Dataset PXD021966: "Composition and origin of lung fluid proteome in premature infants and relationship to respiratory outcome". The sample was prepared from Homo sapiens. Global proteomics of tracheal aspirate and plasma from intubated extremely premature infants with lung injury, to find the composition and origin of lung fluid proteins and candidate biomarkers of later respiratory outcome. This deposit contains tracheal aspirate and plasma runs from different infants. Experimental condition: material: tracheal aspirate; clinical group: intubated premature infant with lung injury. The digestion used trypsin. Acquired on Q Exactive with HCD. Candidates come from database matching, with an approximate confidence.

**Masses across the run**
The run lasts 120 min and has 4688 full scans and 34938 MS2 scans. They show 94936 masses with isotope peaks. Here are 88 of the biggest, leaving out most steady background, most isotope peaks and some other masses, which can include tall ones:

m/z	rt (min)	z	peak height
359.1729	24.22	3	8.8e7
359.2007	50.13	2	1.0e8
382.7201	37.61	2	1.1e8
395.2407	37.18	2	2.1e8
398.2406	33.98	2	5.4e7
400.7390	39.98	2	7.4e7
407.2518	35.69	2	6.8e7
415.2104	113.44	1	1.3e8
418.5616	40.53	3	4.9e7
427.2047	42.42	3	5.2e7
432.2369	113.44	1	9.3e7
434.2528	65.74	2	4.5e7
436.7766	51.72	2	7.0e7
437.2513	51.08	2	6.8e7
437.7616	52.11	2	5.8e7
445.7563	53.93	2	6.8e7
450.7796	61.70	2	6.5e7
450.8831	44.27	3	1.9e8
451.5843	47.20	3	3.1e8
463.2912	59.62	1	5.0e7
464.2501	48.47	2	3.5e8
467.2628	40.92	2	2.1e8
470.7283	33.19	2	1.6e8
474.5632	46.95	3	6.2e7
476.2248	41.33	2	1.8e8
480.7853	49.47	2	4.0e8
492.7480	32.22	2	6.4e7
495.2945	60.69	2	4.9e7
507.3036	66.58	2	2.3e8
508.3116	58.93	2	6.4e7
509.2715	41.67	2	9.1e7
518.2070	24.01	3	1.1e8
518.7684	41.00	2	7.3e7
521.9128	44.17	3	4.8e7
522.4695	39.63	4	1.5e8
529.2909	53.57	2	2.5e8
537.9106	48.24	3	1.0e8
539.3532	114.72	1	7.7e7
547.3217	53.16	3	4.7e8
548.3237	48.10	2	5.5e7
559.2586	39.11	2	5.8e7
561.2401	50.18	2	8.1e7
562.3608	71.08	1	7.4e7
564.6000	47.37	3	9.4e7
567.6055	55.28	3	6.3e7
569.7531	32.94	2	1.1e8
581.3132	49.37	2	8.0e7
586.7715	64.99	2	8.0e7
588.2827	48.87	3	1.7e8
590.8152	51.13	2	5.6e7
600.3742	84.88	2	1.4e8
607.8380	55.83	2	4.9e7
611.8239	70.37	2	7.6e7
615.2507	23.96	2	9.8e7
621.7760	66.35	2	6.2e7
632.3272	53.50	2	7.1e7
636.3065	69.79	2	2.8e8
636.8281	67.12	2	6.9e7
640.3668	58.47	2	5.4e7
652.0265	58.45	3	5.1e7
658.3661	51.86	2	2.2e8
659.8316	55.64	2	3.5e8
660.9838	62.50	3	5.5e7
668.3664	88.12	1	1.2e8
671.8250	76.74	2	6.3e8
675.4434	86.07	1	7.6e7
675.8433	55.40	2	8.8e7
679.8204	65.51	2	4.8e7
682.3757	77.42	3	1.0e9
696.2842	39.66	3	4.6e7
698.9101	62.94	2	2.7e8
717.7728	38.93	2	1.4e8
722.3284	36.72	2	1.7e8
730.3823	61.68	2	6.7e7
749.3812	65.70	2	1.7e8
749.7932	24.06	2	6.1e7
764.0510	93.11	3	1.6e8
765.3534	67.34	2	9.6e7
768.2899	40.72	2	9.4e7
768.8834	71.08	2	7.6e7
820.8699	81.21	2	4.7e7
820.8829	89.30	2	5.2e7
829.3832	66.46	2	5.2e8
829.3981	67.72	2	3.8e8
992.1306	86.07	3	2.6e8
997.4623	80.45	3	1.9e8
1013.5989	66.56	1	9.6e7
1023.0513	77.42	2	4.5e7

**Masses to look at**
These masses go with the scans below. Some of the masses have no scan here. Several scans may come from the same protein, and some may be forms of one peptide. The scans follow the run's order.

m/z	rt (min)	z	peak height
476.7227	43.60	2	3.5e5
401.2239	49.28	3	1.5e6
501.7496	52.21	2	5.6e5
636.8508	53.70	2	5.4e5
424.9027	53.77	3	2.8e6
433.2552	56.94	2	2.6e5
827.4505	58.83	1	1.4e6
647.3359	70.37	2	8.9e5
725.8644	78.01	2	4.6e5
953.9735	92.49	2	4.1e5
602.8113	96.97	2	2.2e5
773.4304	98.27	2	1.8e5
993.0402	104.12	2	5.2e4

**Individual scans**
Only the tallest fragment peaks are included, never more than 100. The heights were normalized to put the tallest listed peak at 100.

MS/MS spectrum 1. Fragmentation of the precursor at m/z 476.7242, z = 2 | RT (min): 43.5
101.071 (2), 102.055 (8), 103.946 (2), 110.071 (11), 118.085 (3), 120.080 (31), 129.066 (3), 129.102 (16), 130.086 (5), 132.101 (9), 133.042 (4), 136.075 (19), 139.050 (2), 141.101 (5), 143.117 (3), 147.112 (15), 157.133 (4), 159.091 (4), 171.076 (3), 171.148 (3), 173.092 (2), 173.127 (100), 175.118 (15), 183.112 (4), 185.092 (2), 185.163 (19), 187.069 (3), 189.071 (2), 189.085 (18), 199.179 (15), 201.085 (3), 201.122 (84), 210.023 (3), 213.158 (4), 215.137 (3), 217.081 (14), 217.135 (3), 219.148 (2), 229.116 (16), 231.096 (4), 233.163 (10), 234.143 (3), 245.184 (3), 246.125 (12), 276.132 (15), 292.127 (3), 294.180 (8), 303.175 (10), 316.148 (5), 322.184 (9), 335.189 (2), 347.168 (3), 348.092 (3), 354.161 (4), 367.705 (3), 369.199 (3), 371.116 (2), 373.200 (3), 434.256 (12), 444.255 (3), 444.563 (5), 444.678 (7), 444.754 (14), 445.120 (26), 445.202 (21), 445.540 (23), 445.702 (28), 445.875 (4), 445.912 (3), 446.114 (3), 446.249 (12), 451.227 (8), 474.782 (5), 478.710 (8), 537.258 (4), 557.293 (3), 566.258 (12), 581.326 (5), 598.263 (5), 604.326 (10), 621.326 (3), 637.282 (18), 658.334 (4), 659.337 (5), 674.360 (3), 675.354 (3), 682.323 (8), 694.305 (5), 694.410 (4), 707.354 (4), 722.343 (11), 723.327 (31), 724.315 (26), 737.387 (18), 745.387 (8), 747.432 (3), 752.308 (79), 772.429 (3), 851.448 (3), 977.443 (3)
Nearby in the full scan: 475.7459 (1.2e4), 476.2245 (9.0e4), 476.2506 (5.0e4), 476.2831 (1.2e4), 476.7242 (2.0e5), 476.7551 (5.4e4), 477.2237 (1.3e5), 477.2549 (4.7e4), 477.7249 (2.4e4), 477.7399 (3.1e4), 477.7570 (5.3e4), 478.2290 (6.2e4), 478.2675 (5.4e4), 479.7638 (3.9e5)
Rank 1: SLDADEFR (prob. 99%)
Source protein: Calcyphosin (CAPS, Q13938)
Peak assignments: 173.127 -> a2 | 201.122 -> b2 | 752.308 -> y6 | 120.080 -> Imm-F | 637.282 -> y5 | 175.118 -> y1 | 566.258 -> y4 | 322.184 -> y2 | 451.227 -> y3 | 102.055 -> Imm-E | 316.148 -> b3 | 183.112 -> b2-H2O

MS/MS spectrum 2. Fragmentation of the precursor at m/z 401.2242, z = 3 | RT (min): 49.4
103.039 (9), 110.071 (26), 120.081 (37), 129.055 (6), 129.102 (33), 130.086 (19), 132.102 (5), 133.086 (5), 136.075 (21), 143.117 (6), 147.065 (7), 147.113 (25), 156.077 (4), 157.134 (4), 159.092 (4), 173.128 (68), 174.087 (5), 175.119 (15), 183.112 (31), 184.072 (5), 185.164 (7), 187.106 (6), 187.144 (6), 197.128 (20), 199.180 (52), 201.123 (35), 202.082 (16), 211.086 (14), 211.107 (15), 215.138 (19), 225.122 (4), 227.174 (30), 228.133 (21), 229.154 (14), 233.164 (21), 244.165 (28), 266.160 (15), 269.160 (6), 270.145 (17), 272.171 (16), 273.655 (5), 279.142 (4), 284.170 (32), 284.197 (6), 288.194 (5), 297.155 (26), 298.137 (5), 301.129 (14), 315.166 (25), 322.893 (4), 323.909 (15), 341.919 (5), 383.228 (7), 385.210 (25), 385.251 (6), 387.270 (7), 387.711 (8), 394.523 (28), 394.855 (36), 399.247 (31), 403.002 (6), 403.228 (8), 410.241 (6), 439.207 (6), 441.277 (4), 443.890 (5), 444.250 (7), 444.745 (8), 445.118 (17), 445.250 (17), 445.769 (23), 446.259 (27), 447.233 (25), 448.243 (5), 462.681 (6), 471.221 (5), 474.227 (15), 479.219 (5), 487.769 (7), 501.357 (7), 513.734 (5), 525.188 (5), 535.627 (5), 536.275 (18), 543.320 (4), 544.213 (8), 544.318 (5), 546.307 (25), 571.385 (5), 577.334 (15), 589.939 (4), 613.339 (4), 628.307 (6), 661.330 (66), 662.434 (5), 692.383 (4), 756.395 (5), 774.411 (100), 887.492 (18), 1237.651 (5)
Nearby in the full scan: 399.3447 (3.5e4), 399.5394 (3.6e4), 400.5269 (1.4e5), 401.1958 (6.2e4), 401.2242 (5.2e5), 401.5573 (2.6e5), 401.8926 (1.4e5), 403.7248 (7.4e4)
Rank 1: LNSIIDVYHK (prob. 99%)
Source protein: Protein S100-A8 (S100A8, P05109)
Peak assignments: 774.411 -> y6 | 661.330 -> y5 | 129.102 -> y1-H2O | 284.170 -> y2 | 110.071 -> Imm-H | 297.155 -> b3-H2O | 546.307 -> y4 | 147.113 -> y1 | 315.166 -> b3 | 447.233 -> y3 | 228.133 -> b2 | 136.075 -> Imm-Y | 130.086 -> y1-NH3 | 536.275 -> y9-NH3^2+ | 887.492 -> y7 | 266.160 -> y2-H2O | 211.107 -> b2-NH3 | 387.711 -> y6^2+ | 444.250 -> y7^2+ | 487.769 -> y8^2+ | 410.241 -> b4-H2O | 756.395 -> y6-H2O | 273.655 -> y4^2+ | 298.137 -> b3-NH3

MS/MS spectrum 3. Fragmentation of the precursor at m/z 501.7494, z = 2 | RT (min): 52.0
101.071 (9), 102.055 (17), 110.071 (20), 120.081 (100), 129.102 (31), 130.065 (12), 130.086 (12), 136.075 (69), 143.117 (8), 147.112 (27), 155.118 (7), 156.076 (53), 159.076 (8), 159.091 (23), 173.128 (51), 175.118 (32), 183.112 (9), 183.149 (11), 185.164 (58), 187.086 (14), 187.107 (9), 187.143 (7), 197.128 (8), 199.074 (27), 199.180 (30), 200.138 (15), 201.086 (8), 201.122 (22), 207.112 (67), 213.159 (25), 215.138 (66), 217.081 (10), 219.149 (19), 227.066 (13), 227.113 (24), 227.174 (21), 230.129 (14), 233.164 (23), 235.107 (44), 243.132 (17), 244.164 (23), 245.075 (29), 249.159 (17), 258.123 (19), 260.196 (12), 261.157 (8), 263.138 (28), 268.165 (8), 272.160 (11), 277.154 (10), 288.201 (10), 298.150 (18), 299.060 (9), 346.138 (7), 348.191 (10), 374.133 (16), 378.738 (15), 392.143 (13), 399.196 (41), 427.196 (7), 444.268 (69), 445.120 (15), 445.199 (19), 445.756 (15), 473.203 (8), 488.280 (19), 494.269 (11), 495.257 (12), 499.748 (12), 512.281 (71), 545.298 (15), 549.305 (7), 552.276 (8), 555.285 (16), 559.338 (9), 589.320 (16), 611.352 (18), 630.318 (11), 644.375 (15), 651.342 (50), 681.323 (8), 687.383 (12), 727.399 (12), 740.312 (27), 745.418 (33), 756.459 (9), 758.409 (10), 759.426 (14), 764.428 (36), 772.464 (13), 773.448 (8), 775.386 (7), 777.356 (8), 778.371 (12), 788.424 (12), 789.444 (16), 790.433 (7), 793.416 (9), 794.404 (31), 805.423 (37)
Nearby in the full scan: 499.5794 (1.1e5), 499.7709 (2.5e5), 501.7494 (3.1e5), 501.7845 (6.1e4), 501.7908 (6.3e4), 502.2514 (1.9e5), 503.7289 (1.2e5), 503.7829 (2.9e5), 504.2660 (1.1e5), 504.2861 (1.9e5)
Rank 1: EDFVLTAAH (prob. 99%)
Source protein: Cathepsin G (CTSG, P08311)
Peak assignments: 120.081 -> Imm-F | 512.281 -> y5 | 156.076 -> y1 | 399.196 -> y4 | 245.075 -> b2 | 227.113 -> y2 | 110.071 -> Imm-H | 298.150 -> y3 | 611.352 -> y6 | 102.055 -> a1 | 374.133 -> b3-H2O | 227.066 -> b2-H2O | 392.143 -> b3 | 494.269 -> y5-H2O | 758.409 -> y7 | 217.081 -> a2 | 473.203 -> b4-H2O

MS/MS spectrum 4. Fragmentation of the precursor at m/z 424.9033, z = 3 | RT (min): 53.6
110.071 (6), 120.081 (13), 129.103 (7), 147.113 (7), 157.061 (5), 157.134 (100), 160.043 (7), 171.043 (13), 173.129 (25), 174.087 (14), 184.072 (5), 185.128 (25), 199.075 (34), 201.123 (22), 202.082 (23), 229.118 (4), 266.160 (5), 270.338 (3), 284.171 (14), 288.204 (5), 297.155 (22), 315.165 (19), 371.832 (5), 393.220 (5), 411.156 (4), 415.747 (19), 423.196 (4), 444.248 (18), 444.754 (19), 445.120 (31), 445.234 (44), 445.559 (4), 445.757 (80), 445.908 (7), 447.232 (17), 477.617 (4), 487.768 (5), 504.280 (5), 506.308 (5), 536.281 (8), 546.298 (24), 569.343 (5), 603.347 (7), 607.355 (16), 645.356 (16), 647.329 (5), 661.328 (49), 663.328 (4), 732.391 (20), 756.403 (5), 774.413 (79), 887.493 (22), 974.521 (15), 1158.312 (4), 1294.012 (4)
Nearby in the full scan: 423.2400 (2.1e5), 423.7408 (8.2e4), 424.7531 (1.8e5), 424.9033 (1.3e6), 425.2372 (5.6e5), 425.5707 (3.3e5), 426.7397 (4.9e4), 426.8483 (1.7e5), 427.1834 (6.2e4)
Relative to scan 2, the neutral mass is about 71.04 Da heavier. Shared peaks include that scan's y2, y3, y4, y5, y6, y7, y7^2+ and y8^2+.
Rank 1: ALNSIIDVYHK (prob. 99%)
Source protein: Protein S100-A8 (S100A8, P05109)
Peak assignments: 157.134 -> a2 | 774.413 -> y6 | 661.328 -> y5 | 185.128 -> b2 | 173.129 -> int(SI-CO) | 546.298 -> y4 | 202.082 -> int(NS) | 887.493 -> y7 | 201.123 -> int(SI) | 297.155 -> int(LNS-H2O) | 315.165 -> int(LNS) | 444.754 -> y7^2+ isotope | 444.248 -> y7^2+ | 447.232 -> y3 | 974.521 -> y8 | 284.171 -> y2 | 174.087 -> int(NS-CO) | 536.281 -> y9-NH3^2+ | 147.113 -> y1 | 129.103 -> y1-H2O | 110.071 -> Imm-H | 184.072 -> int(NS-H2O) | 266.160 -> y2-H2O | 756.403 -> y6-H2O | 487.768 -> y8^2+ | 229.118 -> int(ID)

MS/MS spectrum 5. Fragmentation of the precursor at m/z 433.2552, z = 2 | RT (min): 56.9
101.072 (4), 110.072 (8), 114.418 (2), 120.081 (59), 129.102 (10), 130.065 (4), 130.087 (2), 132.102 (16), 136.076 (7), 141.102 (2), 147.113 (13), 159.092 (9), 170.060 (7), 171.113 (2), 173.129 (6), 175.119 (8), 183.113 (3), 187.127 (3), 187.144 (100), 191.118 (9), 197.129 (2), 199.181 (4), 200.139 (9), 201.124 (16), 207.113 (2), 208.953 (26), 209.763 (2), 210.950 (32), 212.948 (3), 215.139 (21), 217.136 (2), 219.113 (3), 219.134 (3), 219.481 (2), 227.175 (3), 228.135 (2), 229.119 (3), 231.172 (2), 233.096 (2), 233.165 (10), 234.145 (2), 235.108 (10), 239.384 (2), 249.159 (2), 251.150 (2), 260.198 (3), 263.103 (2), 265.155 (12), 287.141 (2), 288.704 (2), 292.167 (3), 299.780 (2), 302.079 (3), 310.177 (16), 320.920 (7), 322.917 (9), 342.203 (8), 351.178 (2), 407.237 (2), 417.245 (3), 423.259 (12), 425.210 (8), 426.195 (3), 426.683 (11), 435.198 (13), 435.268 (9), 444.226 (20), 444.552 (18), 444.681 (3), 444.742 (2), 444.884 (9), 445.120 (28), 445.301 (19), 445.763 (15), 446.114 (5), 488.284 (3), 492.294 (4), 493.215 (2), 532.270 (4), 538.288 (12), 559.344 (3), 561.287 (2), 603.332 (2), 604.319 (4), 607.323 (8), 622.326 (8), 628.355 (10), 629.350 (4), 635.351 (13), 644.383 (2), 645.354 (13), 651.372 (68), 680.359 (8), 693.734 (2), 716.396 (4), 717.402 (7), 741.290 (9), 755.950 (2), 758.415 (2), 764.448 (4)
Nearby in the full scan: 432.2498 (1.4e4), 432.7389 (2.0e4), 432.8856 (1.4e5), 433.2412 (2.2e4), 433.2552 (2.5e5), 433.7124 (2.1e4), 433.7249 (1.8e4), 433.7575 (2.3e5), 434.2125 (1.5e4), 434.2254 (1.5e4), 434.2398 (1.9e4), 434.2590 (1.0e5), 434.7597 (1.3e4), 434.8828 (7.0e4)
Rank 1: TLLDIYK (prob. 99%)
Source protein: Complement C5 (C5, P01031)
Peak assignments: 187.144 -> a2 | 651.372 -> y5 | 215.139 -> b2 | 310.177 -> y2 | 147.113 -> y1 | 423.259 -> y3 | 538.288 -> y4 | 129.102 -> y1-H2O | 342.203 -> int(LLD) | 136.076 -> Imm-Y | 764.448 -> y6 | 292.167 -> y2-H2O | 197.129 -> b2-H2O | 130.087 -> y1-NH3

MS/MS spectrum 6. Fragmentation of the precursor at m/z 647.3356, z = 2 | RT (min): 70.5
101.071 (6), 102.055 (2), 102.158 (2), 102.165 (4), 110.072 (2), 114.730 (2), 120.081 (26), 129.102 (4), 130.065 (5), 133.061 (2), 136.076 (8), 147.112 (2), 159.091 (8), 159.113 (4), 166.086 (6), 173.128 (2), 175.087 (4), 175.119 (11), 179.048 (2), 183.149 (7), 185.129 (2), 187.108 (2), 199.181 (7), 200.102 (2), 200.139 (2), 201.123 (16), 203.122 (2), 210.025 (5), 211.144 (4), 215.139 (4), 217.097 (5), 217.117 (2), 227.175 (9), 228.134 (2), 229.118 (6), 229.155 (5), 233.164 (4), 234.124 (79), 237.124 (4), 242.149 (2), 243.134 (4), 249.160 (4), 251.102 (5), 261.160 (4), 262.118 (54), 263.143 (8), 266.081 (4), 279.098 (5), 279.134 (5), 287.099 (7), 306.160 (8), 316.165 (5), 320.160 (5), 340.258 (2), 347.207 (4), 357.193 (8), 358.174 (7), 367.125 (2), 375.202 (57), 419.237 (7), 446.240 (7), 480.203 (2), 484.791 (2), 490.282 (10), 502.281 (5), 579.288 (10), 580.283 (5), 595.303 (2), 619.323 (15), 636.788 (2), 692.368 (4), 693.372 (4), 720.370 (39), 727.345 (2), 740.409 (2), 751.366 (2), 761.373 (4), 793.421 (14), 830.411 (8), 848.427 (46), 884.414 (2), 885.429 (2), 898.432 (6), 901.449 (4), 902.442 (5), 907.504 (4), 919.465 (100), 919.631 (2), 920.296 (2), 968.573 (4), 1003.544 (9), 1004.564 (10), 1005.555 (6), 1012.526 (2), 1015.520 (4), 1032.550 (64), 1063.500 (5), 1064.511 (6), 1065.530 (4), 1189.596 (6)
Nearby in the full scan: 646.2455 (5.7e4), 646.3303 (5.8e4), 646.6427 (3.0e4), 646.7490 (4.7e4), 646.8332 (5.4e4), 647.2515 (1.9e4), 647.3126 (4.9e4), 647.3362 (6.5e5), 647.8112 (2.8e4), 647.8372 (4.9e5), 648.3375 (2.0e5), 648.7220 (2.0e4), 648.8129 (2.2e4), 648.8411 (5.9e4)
Rank 1: NFLAQTEALMR (prob. 99%)
Source protein: Glucose-6-phosphate isomerase (GPI, P06744)
Peak assignments: 919.465 -> y8 | 234.124 -> a2 | 1032.550 -> y9 | 375.202 -> b3 | 262.118 -> b2 | 848.427 -> y7 | 720.370 -> y6 | 120.081 -> Imm-F | 619.323 -> y5 | 175.119 -> y1 | 490.282 -> y4 | 357.193 -> b3-H2O | 306.160 -> y2 | 830.411 -> y7-H2O | 358.174 -> b3-NH3 | 446.240 -> b4 | 101.071 -> Imm-Q | 902.442 -> y8-NH3 | 233.164 -> int(FL-CO) | 1015.520 -> y9-NH3 | 901.449 -> y8-H2O | 347.207 -> a3 | 261.160 -> int(FL) | 185.129 -> int(LA) | 102.055 -> Imm-E | 200.102 -> int(AQ)

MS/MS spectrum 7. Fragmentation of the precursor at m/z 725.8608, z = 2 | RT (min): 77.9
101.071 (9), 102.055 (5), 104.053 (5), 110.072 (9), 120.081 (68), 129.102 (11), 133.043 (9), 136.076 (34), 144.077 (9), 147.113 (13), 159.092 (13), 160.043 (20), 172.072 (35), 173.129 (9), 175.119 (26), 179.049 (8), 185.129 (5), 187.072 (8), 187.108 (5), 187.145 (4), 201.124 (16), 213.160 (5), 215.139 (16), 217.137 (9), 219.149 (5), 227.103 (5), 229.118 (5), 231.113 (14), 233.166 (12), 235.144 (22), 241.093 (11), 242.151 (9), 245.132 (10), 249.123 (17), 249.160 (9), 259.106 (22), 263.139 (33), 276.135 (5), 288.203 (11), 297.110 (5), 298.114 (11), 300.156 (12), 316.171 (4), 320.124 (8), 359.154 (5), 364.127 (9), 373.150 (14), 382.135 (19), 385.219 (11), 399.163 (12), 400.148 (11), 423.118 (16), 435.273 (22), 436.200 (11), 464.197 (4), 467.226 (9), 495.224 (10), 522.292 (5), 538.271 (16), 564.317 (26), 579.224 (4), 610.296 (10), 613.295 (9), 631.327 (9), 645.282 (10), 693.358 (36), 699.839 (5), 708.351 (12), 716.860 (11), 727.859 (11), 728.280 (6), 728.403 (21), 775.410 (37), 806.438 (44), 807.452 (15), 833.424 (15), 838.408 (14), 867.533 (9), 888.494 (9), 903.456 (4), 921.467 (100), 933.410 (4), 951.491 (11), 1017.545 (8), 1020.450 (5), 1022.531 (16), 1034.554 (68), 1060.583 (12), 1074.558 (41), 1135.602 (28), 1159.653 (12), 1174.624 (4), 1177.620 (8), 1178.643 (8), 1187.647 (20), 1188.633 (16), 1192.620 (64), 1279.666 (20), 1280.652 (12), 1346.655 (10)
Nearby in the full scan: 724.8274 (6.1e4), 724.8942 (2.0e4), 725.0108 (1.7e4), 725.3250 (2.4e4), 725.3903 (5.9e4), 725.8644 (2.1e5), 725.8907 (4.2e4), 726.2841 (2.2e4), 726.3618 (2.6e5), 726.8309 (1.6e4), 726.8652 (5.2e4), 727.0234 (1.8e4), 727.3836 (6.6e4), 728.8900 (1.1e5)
Rank 1: NGSGTLDLEEFLR (prob. 99%)
Source protein: Calcyphosin (CAPS, Q13938)
Peak assignments: 921.467 -> y7 | 120.081 -> Imm-F | 1034.554 -> y8 | 1192.620 -> y10 | 806.438 -> y6 | 693.358 -> y5 | 172.072 -> b2 | 1135.602 -> y9 | 175.119 -> y1 | 564.317 -> y4 | 259.106 -> b3 | 435.273 -> y3 | 1279.666 -> y11 | 201.124 -> int(LD-CO) | 215.139 -> int(TL) | 399.163 -> b5-H2O | 241.093 -> b3-H2O | 716.860 -> precursor-H2O^2+ | 288.203 -> y2 | 400.148 -> b5-NH3 | 298.114 -> b4-H2O | 645.282 -> b7 | 631.327 -> y11-H2O^2+ | 144.077 -> a2 | 102.055 -> Imm-E | 229.118 -> int(LD) | 1174.624 -> y10-H2O | 903.456 -> y7-H2O | 187.145 -> int(TL-CO)

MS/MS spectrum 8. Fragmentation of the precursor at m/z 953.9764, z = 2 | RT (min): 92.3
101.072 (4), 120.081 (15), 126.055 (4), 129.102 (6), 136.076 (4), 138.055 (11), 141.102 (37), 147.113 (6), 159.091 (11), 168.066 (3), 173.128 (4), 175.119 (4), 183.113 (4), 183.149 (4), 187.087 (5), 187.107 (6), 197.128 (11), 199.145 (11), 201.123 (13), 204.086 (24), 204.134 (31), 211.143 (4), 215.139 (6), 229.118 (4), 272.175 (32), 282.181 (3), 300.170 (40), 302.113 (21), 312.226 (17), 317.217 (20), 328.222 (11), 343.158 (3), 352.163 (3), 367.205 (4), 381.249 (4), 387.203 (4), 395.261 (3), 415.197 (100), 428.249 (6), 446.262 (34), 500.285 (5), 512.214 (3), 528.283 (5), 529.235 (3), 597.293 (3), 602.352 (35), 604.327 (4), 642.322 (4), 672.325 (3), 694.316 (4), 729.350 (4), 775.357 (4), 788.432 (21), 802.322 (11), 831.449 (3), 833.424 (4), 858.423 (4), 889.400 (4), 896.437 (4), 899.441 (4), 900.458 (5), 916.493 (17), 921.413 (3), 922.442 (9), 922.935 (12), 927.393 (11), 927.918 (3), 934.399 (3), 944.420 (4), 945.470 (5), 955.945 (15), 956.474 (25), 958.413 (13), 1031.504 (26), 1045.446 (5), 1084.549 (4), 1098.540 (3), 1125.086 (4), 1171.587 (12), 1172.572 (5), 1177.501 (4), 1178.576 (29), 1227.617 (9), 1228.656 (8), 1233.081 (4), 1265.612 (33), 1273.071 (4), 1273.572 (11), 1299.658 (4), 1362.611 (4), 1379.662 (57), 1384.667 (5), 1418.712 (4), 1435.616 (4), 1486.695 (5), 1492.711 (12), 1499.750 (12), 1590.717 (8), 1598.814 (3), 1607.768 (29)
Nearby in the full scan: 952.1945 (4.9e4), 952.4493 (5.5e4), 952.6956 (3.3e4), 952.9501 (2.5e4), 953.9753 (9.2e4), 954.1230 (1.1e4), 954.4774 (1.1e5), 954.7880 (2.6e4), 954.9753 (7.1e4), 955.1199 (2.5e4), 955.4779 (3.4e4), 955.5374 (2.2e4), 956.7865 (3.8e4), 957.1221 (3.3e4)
Rank 1: IWDINSFDQWGVELGK (prob. 99%)
Source protein: Glucose-6-phosphate isomerase (GPI, P06744)
Peak assignments: 415.197 -> b3 | 1379.662 -> y12 | 300.170 -> b2 | 602.352 -> y6 | 446.262 -> y4 | 1265.612 -> y11 | 272.175 -> a2 | 204.134 -> y2 | 1607.768 -> y14 | 1178.576 -> y10 | 1031.504 -> y9 | 302.113 -> int(WD) | 788.432 -> y7 | 317.217 -> y3 | 916.493 -> y8 | 120.081 -> Imm-F | 201.123 -> int(DI-CO) | 159.091 -> Imm-W | 1590.717 -> b13 | 129.102 -> y1-H2O | 147.113 -> y1 | 187.107 -> y2-NH3 | 428.249 -> y4-H2O | 528.283 -> b4 | 500.285 -> a4 | 945.470 -> precursor-NH3^2+ | 229.118 -> int(DI) | 1362.611 -> b11 | 729.350 -> b6 | 858.423 -> b7-H2O | 642.322 -> b5 | 101.072 -> Imm-Q | 387.203 -> a3

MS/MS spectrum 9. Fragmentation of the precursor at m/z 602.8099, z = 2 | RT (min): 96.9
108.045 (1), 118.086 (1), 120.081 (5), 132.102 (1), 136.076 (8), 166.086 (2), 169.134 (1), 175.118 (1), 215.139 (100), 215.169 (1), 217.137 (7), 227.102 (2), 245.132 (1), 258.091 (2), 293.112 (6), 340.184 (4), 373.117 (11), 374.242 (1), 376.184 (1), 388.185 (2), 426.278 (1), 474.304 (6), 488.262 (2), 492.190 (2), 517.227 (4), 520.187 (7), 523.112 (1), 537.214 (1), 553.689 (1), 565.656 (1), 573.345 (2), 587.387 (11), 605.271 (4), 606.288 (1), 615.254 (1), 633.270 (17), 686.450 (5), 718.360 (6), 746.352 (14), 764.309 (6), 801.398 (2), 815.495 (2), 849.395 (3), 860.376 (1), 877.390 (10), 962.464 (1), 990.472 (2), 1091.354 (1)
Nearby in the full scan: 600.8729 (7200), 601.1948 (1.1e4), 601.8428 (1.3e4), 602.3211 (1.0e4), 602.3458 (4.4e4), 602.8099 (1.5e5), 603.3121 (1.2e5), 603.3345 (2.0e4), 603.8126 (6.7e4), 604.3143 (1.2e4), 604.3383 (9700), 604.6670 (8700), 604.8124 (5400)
Rank 1: MIPC(+57.02)DFLIPV (prob. 98%)
Source protein: Glucose-6-phosphate isomerase (GPI, P06744)
Peak assignments: 215.139 -> y2 | 633.270 -> int(PC(+57.02)DFL) | 746.352 -> int(PC(+57.02)DFLI) | 373.117 -> int(PC(+57.02)D) | 877.390 -> b7 | 217.137 -> a2 | 520.187 -> int(PC(+57.02)DF) | 764.309 -> b6 | 120.081 -> Imm-F | 849.395 -> a7 | 990.472 -> b8 | 258.091 -> int(PC(+57.02)) | 374.242 -> int(FLI) | 376.184 -> int(DFL) | 245.132 -> b2 | 118.086 -> y1

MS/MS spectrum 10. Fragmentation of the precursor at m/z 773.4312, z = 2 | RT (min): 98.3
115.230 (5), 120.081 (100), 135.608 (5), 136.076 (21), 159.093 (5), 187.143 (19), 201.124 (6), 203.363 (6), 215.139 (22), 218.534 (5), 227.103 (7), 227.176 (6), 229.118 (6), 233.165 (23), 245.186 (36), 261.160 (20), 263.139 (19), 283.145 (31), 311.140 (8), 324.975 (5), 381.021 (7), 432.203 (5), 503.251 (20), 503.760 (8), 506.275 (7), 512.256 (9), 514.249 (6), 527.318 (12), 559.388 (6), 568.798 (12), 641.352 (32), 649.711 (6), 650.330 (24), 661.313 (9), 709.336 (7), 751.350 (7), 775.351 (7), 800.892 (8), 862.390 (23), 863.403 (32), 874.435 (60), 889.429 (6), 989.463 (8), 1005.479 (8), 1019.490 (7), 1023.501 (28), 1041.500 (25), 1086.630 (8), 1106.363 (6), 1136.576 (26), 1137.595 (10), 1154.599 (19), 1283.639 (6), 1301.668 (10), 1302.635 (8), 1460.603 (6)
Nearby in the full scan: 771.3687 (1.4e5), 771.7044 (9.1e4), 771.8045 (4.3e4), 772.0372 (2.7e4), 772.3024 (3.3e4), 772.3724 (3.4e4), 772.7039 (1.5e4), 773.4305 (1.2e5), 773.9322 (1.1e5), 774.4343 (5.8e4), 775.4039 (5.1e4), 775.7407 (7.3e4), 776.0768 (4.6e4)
Rank 1: TLAQLNPESSLFII (prob. 80%); or anything else (prob. 20%)
Source protein: Glucose-6-phosphate isomerase (GPI, P06744), if the peptide is right
Peak assignments: 120.081 -> Imm-F | 245.186 -> y2 | 641.352 -> b6 | 1023.501 -> b10-H2O | 1136.576 -> b11-H2O | 215.139 -> b2 | 187.143 -> a2 | 1154.599 -> b11 | 527.318 -> b5 | 1301.668 -> b12 | 661.313 -> int(PESSLF) | 514.249 -> int(PESSL) | 227.176 -> y2-H2O

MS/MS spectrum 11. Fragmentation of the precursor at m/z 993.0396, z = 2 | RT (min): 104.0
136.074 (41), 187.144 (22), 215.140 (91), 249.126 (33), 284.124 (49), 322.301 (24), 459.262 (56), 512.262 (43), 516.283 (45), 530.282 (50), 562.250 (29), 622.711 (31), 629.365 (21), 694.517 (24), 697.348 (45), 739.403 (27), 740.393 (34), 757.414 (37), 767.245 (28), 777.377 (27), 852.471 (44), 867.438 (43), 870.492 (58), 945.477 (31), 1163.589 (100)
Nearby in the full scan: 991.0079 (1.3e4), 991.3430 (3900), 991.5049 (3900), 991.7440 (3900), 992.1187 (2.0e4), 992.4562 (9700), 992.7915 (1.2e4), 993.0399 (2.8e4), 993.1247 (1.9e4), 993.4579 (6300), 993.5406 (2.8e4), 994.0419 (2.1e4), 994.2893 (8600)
Rank 1: TITDVINIGIGGSDLGPLMV (prob. 90%)
Source protein: Glucose-6-phosphate isomerase (GPI, P06744)
Peak assignments: 215.140 -> b2 | 870.492 -> b8 | 459.262 -> y4 | 530.282 -> b5 | 516.283 -> y5 | 852.471 -> b8-H2O | 757.414 -> b7 | 249.126 -> y2 | 945.477 -> y10 | 739.403 -> b7-H2O | 187.144 -> a2 | 629.365 -> y6

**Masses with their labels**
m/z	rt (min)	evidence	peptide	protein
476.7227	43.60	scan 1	SLDADEFR	CAPS
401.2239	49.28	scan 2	LNSIIDVYHK	S100A8
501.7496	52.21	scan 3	EDFVLTAAH	CTSG
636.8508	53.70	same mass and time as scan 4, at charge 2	ALNSIIDVYHK	S100A8
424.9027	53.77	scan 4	ALNSIIDVYHK	S100A8
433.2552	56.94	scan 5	TLLDIYK	C5
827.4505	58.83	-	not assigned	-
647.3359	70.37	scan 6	NFLAQTEALMR	GPI
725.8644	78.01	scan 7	NGSGTLDLEEFLR	CAPS
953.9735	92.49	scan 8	IWDINSFDQWGVELGK	GPI
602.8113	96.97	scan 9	MIPC(+57.02)DFLIPV	GPI
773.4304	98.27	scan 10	TLAQLNPESSLFII (uncertain)	GPI, if the peptide is right
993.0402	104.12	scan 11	TITDVINIGIGGSDLGPLMV	GPI

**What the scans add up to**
- Scans 1 and 7: 2 peptides of Calcyphosin (CAPS, Q13938). These scans cover residues 126-133 and 158-170 of its 275 residues.
- Scans 2 and 4: 2 peptides of Protein S100-A8 (S100A8, P05109). These scans cover residues 8-18 of its 93 residues.
- Scans 6, 8, 9 and 11: 4 peptides of Glucose-6-phosphate isomerase (GPI, P06744). These scans cover residues 148-167, 401-410, 428-438 and 504-519 of its 558 residues. Scan 10 may belong here too.